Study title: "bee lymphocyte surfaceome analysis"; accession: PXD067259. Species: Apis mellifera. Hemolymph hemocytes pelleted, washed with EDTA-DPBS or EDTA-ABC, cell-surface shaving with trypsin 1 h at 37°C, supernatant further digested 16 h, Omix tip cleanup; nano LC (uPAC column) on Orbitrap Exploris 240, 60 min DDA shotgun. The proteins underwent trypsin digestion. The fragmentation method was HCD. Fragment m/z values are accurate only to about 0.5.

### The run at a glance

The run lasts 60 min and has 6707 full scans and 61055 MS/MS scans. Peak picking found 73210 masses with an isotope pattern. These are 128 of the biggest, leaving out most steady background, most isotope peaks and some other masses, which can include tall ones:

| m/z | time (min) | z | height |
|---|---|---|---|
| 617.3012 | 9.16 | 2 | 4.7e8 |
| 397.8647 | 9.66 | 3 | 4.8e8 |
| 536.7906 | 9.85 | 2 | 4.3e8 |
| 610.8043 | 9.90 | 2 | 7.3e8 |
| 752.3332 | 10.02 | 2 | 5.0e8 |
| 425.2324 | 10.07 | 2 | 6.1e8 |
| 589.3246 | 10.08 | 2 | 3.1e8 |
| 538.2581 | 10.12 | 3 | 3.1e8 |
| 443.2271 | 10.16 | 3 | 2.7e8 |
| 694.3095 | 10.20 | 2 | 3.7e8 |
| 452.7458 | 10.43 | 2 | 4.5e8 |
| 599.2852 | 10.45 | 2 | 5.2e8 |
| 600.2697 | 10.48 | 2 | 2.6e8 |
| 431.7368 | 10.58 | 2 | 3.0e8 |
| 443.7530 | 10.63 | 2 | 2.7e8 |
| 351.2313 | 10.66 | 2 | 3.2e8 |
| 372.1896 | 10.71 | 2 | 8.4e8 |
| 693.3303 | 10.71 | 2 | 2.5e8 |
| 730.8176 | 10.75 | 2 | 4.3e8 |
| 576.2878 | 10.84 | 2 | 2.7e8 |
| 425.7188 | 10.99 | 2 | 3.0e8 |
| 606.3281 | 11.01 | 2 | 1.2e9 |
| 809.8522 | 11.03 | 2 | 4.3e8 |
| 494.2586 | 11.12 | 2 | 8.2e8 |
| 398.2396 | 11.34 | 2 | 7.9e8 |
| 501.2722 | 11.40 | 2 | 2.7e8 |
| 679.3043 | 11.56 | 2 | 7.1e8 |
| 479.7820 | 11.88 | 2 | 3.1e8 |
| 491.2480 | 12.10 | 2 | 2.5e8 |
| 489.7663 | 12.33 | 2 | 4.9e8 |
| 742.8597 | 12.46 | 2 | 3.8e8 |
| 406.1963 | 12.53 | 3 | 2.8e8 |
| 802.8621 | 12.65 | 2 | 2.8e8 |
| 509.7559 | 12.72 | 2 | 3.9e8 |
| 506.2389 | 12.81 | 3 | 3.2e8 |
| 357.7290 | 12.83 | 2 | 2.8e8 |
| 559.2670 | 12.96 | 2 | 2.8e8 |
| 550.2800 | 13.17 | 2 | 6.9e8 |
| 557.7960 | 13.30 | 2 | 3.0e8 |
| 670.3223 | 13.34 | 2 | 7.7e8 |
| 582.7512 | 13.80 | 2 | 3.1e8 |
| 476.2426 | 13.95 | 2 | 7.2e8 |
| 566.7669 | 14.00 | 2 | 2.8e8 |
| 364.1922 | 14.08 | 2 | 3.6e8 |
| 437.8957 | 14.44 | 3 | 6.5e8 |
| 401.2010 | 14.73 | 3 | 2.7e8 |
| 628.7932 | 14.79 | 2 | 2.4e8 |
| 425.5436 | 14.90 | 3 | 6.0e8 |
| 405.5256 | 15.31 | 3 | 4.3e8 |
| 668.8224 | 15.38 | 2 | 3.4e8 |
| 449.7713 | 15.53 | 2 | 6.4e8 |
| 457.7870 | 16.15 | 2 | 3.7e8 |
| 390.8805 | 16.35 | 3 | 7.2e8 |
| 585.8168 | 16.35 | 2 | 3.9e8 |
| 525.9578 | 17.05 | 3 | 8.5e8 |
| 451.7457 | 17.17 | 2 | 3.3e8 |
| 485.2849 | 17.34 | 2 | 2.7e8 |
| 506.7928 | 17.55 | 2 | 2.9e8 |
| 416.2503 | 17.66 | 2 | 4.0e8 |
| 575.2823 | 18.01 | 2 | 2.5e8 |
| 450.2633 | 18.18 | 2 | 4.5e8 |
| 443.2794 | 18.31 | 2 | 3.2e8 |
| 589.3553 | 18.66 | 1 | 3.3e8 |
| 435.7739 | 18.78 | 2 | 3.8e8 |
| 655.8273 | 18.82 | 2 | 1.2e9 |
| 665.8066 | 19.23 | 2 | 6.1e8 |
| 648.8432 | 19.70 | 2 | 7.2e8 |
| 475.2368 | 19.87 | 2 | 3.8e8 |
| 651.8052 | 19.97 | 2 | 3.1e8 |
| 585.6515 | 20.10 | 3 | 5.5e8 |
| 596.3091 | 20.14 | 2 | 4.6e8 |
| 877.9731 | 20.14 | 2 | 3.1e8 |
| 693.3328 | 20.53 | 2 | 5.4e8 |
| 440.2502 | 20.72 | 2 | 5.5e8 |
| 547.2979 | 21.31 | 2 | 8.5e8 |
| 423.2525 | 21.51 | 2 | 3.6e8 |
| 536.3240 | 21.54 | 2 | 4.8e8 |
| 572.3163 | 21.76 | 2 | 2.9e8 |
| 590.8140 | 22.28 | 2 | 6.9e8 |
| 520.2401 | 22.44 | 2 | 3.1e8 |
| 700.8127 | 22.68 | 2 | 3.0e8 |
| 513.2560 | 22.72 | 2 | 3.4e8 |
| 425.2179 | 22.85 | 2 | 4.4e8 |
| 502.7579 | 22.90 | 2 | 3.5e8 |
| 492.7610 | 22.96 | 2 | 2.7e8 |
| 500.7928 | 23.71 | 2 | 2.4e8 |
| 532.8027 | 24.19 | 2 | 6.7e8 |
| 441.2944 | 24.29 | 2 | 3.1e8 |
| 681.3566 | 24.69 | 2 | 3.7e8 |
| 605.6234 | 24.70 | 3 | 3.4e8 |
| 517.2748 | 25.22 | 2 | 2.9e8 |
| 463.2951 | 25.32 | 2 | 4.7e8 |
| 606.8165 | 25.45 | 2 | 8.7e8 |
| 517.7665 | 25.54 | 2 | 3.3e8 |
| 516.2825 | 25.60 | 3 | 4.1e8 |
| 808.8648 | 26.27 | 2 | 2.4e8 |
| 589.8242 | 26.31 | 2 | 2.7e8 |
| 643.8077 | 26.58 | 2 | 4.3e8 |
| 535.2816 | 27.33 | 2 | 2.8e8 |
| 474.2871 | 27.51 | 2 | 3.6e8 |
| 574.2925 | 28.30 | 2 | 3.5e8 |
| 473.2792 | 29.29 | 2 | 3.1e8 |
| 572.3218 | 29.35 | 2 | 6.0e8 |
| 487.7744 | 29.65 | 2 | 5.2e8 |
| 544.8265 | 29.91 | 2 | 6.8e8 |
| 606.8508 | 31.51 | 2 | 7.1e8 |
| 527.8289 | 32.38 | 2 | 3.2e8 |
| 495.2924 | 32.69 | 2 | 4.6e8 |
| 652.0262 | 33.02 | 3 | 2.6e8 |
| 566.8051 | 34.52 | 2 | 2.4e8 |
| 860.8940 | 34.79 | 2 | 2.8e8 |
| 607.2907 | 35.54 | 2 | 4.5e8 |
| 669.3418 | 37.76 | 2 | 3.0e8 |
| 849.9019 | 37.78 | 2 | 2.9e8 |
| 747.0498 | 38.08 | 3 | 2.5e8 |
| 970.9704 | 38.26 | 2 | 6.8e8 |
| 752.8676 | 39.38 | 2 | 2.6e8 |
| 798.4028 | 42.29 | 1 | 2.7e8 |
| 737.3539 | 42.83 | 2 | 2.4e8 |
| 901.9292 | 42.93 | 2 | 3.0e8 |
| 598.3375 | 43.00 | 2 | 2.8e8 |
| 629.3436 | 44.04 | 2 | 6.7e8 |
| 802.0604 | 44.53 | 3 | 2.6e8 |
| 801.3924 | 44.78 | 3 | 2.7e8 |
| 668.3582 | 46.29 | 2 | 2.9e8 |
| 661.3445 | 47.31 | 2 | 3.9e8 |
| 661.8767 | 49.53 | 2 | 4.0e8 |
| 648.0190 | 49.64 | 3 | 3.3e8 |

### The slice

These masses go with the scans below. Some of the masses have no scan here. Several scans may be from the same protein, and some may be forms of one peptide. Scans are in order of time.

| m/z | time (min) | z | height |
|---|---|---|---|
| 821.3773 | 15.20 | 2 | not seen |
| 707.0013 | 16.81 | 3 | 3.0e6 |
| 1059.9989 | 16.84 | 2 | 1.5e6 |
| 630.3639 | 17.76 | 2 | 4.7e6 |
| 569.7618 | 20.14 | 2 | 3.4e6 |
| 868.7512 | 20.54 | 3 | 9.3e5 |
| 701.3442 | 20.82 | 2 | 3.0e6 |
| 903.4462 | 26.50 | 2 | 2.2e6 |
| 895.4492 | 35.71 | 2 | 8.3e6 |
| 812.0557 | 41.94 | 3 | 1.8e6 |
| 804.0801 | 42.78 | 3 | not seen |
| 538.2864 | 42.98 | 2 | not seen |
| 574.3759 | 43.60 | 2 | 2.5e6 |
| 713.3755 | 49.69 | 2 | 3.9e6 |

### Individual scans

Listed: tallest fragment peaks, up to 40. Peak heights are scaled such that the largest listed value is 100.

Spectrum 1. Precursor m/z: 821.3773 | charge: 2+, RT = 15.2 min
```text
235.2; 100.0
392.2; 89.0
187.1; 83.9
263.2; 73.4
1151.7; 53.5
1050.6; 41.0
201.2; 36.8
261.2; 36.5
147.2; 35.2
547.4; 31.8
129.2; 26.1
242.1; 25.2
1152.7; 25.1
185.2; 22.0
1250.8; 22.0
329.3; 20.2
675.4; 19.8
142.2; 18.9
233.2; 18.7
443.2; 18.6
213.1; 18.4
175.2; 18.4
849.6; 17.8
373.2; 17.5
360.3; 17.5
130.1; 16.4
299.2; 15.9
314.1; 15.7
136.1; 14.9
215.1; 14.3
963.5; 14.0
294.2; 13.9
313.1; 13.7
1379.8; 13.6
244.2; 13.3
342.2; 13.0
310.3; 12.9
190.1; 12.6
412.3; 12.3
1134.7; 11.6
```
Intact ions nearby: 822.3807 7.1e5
Fragment assignments:
129.2	y1-H2O
147.2	y1
235.2	a2
263.2	b2
392.2	b3
547.4	y5
675.4	y6
849.6	y8
963.5	y9
1050.6	y10
1134.7	y11-NH3
1151.7	y11
1152.7	y11 iso1
1250.8	y12
1379.8	y13
Ranked matches:
* MMEVTSNSSQGETLK 99%
Protein: Zinc finger protein 543 isoform X1 (725515, A0A7M7GRT4)

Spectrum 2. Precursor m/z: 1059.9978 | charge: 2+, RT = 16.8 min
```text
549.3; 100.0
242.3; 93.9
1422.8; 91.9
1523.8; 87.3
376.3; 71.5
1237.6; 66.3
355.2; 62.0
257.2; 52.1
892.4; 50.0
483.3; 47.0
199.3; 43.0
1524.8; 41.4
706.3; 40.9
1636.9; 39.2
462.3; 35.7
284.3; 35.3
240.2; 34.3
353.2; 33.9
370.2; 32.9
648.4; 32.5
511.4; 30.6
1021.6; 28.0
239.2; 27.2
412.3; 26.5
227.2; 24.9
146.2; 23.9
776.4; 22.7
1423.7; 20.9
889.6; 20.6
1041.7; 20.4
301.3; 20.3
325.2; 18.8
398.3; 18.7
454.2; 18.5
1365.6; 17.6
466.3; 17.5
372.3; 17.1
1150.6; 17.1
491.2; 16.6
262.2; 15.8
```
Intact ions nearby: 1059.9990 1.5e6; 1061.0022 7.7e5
Fragment assignments:
199.3	a2
227.2	b2
355.2	b3
376.3	y3
466.3	b4-NH3
483.3	b4
491.2	y4
511.4	y9++
706.3	y6
892.4	y8
1021.6	y9
1150.6	y10
1237.6	y11
1365.6	y12
1422.8	y13
1423.7	y13 iso1
1523.8	y14
1524.8	y14 iso1
1636.9	y15
Ranked matches:
* LIQQLTGQSEEGESQDSNR 99%
Protein: Zinc finger protein 543 isoform X1 (725515, A0A7M7GRT4)

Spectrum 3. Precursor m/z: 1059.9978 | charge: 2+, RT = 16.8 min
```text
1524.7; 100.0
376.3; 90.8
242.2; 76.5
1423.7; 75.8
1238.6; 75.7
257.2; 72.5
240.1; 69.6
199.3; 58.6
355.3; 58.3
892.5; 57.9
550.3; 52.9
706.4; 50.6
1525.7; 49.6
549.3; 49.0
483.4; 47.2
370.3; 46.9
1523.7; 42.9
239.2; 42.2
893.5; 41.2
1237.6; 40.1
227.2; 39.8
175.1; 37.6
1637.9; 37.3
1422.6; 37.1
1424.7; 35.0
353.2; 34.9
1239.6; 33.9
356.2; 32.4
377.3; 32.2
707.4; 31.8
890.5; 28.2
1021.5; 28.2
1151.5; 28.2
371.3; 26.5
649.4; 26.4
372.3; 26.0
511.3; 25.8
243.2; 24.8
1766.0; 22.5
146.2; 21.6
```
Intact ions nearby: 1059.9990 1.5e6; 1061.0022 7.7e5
Same precursor as scan 2 and at about the same time. The peaks in common include that scan's y3, y6, y8, y9, y9++, y11, y13 and y14.
Fragment assignments:
175.1	y1
199.3	a2
227.2	b2
355.3	b3
376.3	y3
377.3	y3 iso1
483.4	b4
511.3	y9++
706.4	y6
892.5	y8
893.5	y8 iso1
1021.5	y9
1237.6	y11
1422.6	y13
1523.7	y14
Ranked matches:
* LIQQLTGQSEEGESQDSNR 99%
Protein: Zinc finger protein 543 isoform X1 (725515, A0A7M7GRT4)

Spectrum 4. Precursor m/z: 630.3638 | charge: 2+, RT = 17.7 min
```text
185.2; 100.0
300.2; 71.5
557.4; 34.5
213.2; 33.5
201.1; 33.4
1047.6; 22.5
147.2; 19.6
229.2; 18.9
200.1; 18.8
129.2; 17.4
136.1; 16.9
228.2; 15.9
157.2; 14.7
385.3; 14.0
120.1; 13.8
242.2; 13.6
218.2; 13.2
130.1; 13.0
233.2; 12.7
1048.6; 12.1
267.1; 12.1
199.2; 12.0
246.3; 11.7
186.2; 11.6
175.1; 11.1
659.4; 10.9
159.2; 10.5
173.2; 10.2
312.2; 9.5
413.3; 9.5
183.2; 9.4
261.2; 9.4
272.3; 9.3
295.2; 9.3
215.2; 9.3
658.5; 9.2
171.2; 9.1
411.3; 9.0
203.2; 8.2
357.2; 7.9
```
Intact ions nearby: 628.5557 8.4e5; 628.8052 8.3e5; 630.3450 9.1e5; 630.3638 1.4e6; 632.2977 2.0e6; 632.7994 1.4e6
Fragment assignments:
129.2	y1-H2O
147.2	y1
185.2	a2
213.2	b2
228.2	y2-H2O
229.2	y2-NH3
246.3	y2
272.3	a3
300.2	b3
557.4	y5
658.5	y6
1047.6	y10
1048.6	y10 iso1
Ranked matches:
* VLSSNTTPTIVK 99%
Protein: Moesin/ezrin/radixin homolog 1 (LOC408792, A0A7M7L620)

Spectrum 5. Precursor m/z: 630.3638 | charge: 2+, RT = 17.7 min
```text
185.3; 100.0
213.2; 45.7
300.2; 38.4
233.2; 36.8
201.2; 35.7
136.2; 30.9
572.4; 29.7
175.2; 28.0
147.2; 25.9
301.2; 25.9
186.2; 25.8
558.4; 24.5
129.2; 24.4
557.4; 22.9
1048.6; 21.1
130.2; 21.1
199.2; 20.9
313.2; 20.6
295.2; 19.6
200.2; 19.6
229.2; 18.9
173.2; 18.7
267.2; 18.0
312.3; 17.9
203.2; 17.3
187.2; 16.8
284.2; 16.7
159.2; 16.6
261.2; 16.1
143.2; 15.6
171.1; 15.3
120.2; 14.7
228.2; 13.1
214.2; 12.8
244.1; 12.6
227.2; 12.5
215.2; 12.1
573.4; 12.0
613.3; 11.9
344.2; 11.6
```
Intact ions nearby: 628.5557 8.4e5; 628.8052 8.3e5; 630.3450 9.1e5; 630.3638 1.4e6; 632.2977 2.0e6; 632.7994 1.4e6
Same precursor as scan 4 and at about the same time. The peaks in common include that scan's b2, b3, y1 and y5.
Fragment assignments:
129.2	y1-H2O
147.2	y1
185.3	a2
213.2	b2
228.2	y2-H2O
229.2	y2-NH3
300.2	b3
557.4	y5
Ranked matches:
* VLSSNTTPTIVK 90%
Protein: Moesin/ezrin/radixin homolog 1 (LOC408792, A0A7M7L620)

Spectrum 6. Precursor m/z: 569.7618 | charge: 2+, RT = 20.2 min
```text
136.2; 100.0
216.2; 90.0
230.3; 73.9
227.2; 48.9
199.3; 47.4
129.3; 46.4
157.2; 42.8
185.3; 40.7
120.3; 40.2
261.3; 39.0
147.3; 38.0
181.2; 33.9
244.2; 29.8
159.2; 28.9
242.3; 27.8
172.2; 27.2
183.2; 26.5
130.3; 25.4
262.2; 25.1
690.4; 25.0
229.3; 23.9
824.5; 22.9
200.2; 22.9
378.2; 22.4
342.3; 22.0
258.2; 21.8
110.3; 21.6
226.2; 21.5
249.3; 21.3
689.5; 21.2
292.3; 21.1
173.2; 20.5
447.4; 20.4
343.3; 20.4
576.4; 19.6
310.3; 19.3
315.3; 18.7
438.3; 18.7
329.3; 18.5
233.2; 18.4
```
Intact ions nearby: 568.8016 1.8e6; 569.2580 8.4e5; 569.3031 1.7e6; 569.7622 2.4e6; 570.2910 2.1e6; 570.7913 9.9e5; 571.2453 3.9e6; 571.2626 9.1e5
Fragment assignments: nothing assigned
Ranked matches: unassigned

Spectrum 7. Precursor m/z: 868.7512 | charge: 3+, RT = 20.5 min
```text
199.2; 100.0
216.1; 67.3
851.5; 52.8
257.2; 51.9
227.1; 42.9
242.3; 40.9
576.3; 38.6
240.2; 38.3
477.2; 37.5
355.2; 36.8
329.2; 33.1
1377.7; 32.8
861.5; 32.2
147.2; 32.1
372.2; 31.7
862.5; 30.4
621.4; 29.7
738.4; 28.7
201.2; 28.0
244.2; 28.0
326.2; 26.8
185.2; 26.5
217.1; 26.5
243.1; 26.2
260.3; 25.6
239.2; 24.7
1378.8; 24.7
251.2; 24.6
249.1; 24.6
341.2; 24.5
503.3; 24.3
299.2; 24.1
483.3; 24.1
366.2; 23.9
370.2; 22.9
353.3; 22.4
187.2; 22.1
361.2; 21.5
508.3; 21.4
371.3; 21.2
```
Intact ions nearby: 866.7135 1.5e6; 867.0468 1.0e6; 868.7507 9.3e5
Against scan 2, this peptide measures about 485.25 Da heavier. Shared peaks include scan 2's b2, b3 and b4. Shifted by that mass: scan 2's y3 to 861.5 (y7 here), y8 to 1377.7 (y12 here).
Fragment assignments:
147.2	y1
199.2	a2
227.1	b2
242.3	y2-H2O
260.3	y2
355.2	b3
483.3	b4
503.3	y13+++
861.5	y7
1377.7	y12
1378.8	y12 iso1
Ranked matches:
* LIQQLTGQSEEGESQDSNRDELK 90%
Protein: Zinc finger protein 543 isoform X1 (725515, A0A7M7GRT4)

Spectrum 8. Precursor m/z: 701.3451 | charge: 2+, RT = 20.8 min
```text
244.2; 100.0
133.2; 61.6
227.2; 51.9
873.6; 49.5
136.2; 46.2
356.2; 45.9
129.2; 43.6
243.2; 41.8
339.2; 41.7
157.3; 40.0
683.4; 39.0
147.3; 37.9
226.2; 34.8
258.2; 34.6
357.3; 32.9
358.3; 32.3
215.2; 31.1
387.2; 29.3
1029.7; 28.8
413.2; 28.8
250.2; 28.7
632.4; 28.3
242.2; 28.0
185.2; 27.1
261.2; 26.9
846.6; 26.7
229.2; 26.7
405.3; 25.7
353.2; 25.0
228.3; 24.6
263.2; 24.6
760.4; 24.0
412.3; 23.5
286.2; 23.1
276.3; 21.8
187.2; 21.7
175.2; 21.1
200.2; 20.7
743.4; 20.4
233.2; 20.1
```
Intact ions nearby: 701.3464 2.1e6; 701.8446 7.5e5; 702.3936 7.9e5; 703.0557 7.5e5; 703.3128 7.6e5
Fragment assignments:
129.2	y1-H2O
147.3	y1
226.2	b2-H2O
227.2	b2-NH3
244.2	b2
258.2	y2-H2O
276.3	y2
356.2	b3-NH3
387.2	y3-H2O
405.3	y3
412.3	b4-H2O
413.2	b4-NH3
632.4	y5
743.4	y6-NH3
760.4	y6
873.6	y7
1029.7	y9
Ranked matches:
* DQEGVIQNIEEK 99%
Protein: Moesin/ezrin/radixin homolog 1 (LOC408792, A0A7M7L620)

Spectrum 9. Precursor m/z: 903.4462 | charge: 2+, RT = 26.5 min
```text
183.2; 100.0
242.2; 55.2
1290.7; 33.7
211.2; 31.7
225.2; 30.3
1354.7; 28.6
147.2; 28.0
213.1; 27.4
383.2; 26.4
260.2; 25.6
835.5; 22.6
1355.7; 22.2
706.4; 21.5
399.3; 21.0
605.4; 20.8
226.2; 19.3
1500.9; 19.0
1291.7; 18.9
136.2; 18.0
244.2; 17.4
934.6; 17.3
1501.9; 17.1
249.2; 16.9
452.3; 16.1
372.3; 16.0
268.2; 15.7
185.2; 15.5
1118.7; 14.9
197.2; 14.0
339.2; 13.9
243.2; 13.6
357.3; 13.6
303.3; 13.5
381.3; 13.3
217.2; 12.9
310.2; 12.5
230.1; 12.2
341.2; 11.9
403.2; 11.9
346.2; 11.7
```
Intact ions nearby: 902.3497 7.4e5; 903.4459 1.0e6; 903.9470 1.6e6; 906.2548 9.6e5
Fragment assignments:
147.2	y1
225.2	b2-NH3
242.2	b2
260.2	y2
339.2	b3
372.3	y3-NH3
452.3	b4
605.4	y5
706.4	y6
835.5	y7
934.6	y8
1354.7	y12
1355.7	y12 iso1
Ranked matches:
* LQPIGDTM(ox)VETSEELK 99%
Protein: Zinc finger protein 543 isoform X1 (725515, A0A7M7GRT4)

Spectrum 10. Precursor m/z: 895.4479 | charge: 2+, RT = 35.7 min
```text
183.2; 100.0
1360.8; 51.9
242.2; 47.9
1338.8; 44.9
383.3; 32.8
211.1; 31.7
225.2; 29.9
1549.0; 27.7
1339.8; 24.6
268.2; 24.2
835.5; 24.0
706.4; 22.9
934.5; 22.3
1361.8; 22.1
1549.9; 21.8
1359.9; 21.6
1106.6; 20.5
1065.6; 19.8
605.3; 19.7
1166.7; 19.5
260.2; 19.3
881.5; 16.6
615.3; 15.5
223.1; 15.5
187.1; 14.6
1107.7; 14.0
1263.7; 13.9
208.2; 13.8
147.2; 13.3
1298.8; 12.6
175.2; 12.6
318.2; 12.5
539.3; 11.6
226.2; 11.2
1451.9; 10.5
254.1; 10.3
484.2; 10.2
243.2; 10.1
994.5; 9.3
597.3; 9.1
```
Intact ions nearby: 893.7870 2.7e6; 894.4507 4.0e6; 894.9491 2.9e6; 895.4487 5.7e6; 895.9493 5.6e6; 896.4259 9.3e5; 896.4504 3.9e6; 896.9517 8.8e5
Against scan 9, this peptide measures about 16.00 Da lighter. Shared peaks include scan 9's b2, y1, y2, y5, y6, y7 and y8. Moved by the same mass: scan 9's y12 to 1338.8.
Fragment assignments:
147.2	y1
225.2	b2-NH3
242.2	b2
260.2	y2
605.3	y5
706.4	y6
835.5	y7
934.5	y8
1065.6	y9
1166.7	y10
1263.7	y11-H2O
1338.8	y12
1339.8	y12 iso1
1451.9	y13
1549.0	y14
1549.9	y14 iso1
Ranked matches:
* LQPIGDTMVETSEELK 99%
Protein: Zinc finger protein 543 isoform X1 (725515, A0A7M7GRT4)

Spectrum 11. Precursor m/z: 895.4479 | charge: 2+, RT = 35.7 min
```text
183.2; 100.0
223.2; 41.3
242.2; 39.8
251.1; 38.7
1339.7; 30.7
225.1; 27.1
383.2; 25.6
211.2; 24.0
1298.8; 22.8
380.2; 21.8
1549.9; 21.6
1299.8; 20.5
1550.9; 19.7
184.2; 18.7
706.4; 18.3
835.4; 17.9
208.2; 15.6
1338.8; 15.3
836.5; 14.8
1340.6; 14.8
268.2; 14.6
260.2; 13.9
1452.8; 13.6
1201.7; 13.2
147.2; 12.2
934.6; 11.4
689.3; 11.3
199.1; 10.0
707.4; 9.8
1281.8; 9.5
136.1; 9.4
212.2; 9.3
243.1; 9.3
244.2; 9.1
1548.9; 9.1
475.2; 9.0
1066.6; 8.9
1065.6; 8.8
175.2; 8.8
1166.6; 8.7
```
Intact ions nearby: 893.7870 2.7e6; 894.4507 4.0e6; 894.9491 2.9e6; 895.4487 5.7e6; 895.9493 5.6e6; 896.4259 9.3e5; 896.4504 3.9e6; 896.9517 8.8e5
Same precursor as scan 10 and at about the same time. Recurring here: that scan's y2, y6, y7, y8, y9, y10, y12 and y14.
Fragment assignments:
147.2	y1
225.1	b2-NH3
242.2	b2
260.2	y2
689.3	y6-NH3
706.4	y6
835.4	y7
934.6	y8
1065.6	y9
1066.6	b10-H2O
1166.6	y10
1281.8	y11
1338.8	y12
1548.9	y14
Ranked matches:
* LQPIGDTMVETSEELK 99%
Protein: Zinc finger protein 543 isoform X1 (725515, A0A7M7GRT4)

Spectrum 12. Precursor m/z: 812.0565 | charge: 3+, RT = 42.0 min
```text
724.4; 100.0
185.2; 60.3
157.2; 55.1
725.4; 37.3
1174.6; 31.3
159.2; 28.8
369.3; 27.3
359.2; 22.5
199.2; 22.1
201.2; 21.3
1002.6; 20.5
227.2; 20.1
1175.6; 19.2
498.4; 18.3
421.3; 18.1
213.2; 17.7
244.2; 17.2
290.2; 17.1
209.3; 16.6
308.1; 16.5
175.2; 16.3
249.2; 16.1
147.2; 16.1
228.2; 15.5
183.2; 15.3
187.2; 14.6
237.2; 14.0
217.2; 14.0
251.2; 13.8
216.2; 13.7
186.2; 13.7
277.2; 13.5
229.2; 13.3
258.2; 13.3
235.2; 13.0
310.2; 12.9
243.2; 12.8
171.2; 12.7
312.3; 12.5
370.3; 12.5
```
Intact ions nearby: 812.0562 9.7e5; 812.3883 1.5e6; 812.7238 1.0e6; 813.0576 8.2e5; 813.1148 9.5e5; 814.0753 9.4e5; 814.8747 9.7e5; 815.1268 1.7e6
Fragment assignments:
157.2	a2 or y1-H2O
175.2	y1
185.2	b2
369.3	y3
498.4	y4
724.4	y6
725.4	y6 iso1
1002.6	y8
1174.6	y10
1175.6	y10 iso1
Ranked matches:
* ALLGSYLVQSEVGDYDPEEHGR 90%
Protein: Moesin/ezrin/radixin homolog 1 (LOC408792, A0A7M7L620)

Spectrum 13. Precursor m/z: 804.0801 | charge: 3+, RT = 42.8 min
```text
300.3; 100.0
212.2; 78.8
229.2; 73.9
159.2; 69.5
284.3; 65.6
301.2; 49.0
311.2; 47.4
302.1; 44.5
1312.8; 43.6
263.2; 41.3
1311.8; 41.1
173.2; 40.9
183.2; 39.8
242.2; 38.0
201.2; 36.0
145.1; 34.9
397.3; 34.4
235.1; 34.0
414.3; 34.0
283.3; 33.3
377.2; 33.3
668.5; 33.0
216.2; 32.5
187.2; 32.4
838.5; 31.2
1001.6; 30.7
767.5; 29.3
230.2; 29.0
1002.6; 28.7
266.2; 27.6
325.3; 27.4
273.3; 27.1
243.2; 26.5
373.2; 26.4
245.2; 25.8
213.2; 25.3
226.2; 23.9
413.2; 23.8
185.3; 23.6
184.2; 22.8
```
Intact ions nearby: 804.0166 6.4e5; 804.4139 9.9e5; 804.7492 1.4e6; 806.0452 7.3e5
Fragment assignments:
201.2	a2
229.2	b2
266.2	y2-H2O
284.3	y2
300.3	b3
397.3	y3
413.2	b4
668.5	y6
767.5	y7
838.5	y8
1001.6	y9
1311.8	y12
Ranked matches:
* IDAIDEQTNVPNVYAVGDVLHK 90%
Protein: thioredoxin-disulfide reductase (NADPH) (Trxr-1, A0A7M6W8H4)

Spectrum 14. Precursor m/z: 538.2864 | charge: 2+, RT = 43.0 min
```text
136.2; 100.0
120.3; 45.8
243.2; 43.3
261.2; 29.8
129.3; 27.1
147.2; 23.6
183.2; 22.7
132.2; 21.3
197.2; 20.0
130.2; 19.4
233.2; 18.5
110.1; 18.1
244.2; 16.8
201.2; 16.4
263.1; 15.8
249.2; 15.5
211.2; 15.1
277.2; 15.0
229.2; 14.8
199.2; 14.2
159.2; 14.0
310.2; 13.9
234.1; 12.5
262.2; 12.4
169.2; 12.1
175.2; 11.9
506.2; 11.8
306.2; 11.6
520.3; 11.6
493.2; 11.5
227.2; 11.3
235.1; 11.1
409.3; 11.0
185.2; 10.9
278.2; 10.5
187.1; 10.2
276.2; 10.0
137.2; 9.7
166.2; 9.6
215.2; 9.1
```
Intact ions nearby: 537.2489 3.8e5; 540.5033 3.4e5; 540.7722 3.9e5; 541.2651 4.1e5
Fragment assignments: nothing assigned
Ranked matches: not identified

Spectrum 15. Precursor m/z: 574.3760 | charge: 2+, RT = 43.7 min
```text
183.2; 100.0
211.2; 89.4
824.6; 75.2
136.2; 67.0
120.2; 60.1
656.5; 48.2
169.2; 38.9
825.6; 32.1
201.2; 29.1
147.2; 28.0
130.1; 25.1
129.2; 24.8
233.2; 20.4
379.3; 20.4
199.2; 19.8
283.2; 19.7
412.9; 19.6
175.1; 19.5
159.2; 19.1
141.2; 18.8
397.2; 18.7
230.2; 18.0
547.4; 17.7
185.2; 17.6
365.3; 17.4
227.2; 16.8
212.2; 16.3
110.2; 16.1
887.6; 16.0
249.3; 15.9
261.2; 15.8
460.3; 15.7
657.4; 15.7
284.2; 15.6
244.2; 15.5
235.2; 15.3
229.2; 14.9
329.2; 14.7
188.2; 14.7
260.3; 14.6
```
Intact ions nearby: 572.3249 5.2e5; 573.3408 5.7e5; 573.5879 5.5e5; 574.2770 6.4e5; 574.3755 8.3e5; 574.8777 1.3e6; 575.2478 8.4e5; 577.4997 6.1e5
Fragment assignments:
129.2	y1-H2O
130.1	y1-NH3
147.2	y1
183.2	a2
211.2	b2
260.3	y2
412.9	y8++
460.3	y4
656.5	y6
657.4	y6 iso1
824.6	y8
825.6	y8 iso1
Ranked matches:
* IPLPAPVSIIK 99%
Protein: Uncharacterized protein LOC551240 isoform X1 (551240, A0A7M7R964)

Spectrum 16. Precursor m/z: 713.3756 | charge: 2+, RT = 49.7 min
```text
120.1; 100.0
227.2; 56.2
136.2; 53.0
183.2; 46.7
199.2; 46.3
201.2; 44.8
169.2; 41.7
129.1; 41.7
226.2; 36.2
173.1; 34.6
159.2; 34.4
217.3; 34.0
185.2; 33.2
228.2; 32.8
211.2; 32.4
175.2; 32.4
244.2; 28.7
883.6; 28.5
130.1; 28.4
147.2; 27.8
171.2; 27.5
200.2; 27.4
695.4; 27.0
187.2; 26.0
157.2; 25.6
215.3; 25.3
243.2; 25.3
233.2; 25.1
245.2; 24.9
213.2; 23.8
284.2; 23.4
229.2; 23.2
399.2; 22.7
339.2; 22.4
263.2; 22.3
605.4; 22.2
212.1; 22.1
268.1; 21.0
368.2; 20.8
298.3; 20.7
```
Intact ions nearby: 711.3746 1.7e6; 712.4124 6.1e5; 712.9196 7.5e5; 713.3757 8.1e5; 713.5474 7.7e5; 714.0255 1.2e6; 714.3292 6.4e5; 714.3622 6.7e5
Fragment assignments:
129.1	y1-H2O
147.2	y1
215.3	a2
226.2	y2-H2O or b2-NH3
243.2	b2
244.2	y2
339.2	y3-H2O
Ranked matches:
* QNGNRVGDVELPK 45%
Protein: Lysosomal-trafficking regulator isoform X1 (LOC408774, A0A7M7L258), if the peptide is right

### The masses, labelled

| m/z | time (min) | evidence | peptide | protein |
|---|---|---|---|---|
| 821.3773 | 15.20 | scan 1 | MMEVTSNSSQGETLK | Zinc finger protein 543 isoform X1 (A0A7M7GRT4) |
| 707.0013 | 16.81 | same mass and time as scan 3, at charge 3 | LIQQLTGQSEEGESQDSNR | Zinc finger protein 543 isoform X1 (A0A7M7GRT4) |
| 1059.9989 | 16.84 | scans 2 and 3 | LIQQLTGQSEEGESQDSNR | Zinc finger protein 543 isoform X1 (A0A7M7GRT4) |
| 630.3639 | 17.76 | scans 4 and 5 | VLSSNTTPTIVK | Moesin/ezrin/radixin homolog 1 (A0A7M7L620) |
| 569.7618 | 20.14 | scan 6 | not assigned | - |
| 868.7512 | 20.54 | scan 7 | LIQQLTGQSEEGESQDSNRDELK | Zinc finger protein 543 isoform X1 (A0A7M7GRT4) |
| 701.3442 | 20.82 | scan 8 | DQEGVIQNIEEK | Moesin/ezrin/radixin homolog 1 (A0A7M7L620) |
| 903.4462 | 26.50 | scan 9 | LQPIGDTM(ox)VETSEELK | Zinc finger protein 543 isoform X1 (A0A7M7GRT4) |
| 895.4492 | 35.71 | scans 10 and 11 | LQPIGDTMVETSEELK | Zinc finger protein 543 isoform X1 (A0A7M7GRT4) |
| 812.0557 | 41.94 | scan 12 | ALLGSYLVQSEVGDYDPEEHGR | Moesin/ezrin/radixin homolog 1 (A0A7M7L620) |
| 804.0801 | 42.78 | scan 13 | IDAIDEQTNVPNVYAVGDVLHK | Trxr-1 |
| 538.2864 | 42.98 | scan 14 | not assigned | - |
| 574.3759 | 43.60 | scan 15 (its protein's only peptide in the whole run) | IPLPAPVSIIK | Uncharacterized protein LOC551240 isoform X1 (A0A7M7R964) (rests on one peptide) |
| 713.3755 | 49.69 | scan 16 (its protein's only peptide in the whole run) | QNGNRVGDVELPK (only a guess) | Lysosomal-trafficking regulator isoform X1 (A0A7M7L258), if the peptide is right (rests on one peptide) |

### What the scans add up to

- Scans 1, 2, 3, 7, 9, 10 and 11: 4 peptides of Zinc finger protein 543 isoform X1 (725515, A0A7M7GRT4). These scans cover residues 97-119 and 233-263 of its 439 residues.
- Scans 4, 5, 8 and 12: 3 peptides of Moesin/ezrin/radixin homolog 1 (LOC408792, A0A7M7L620). These scans cover residues 152-173, 700-711 and 721-732 of its 989 residues.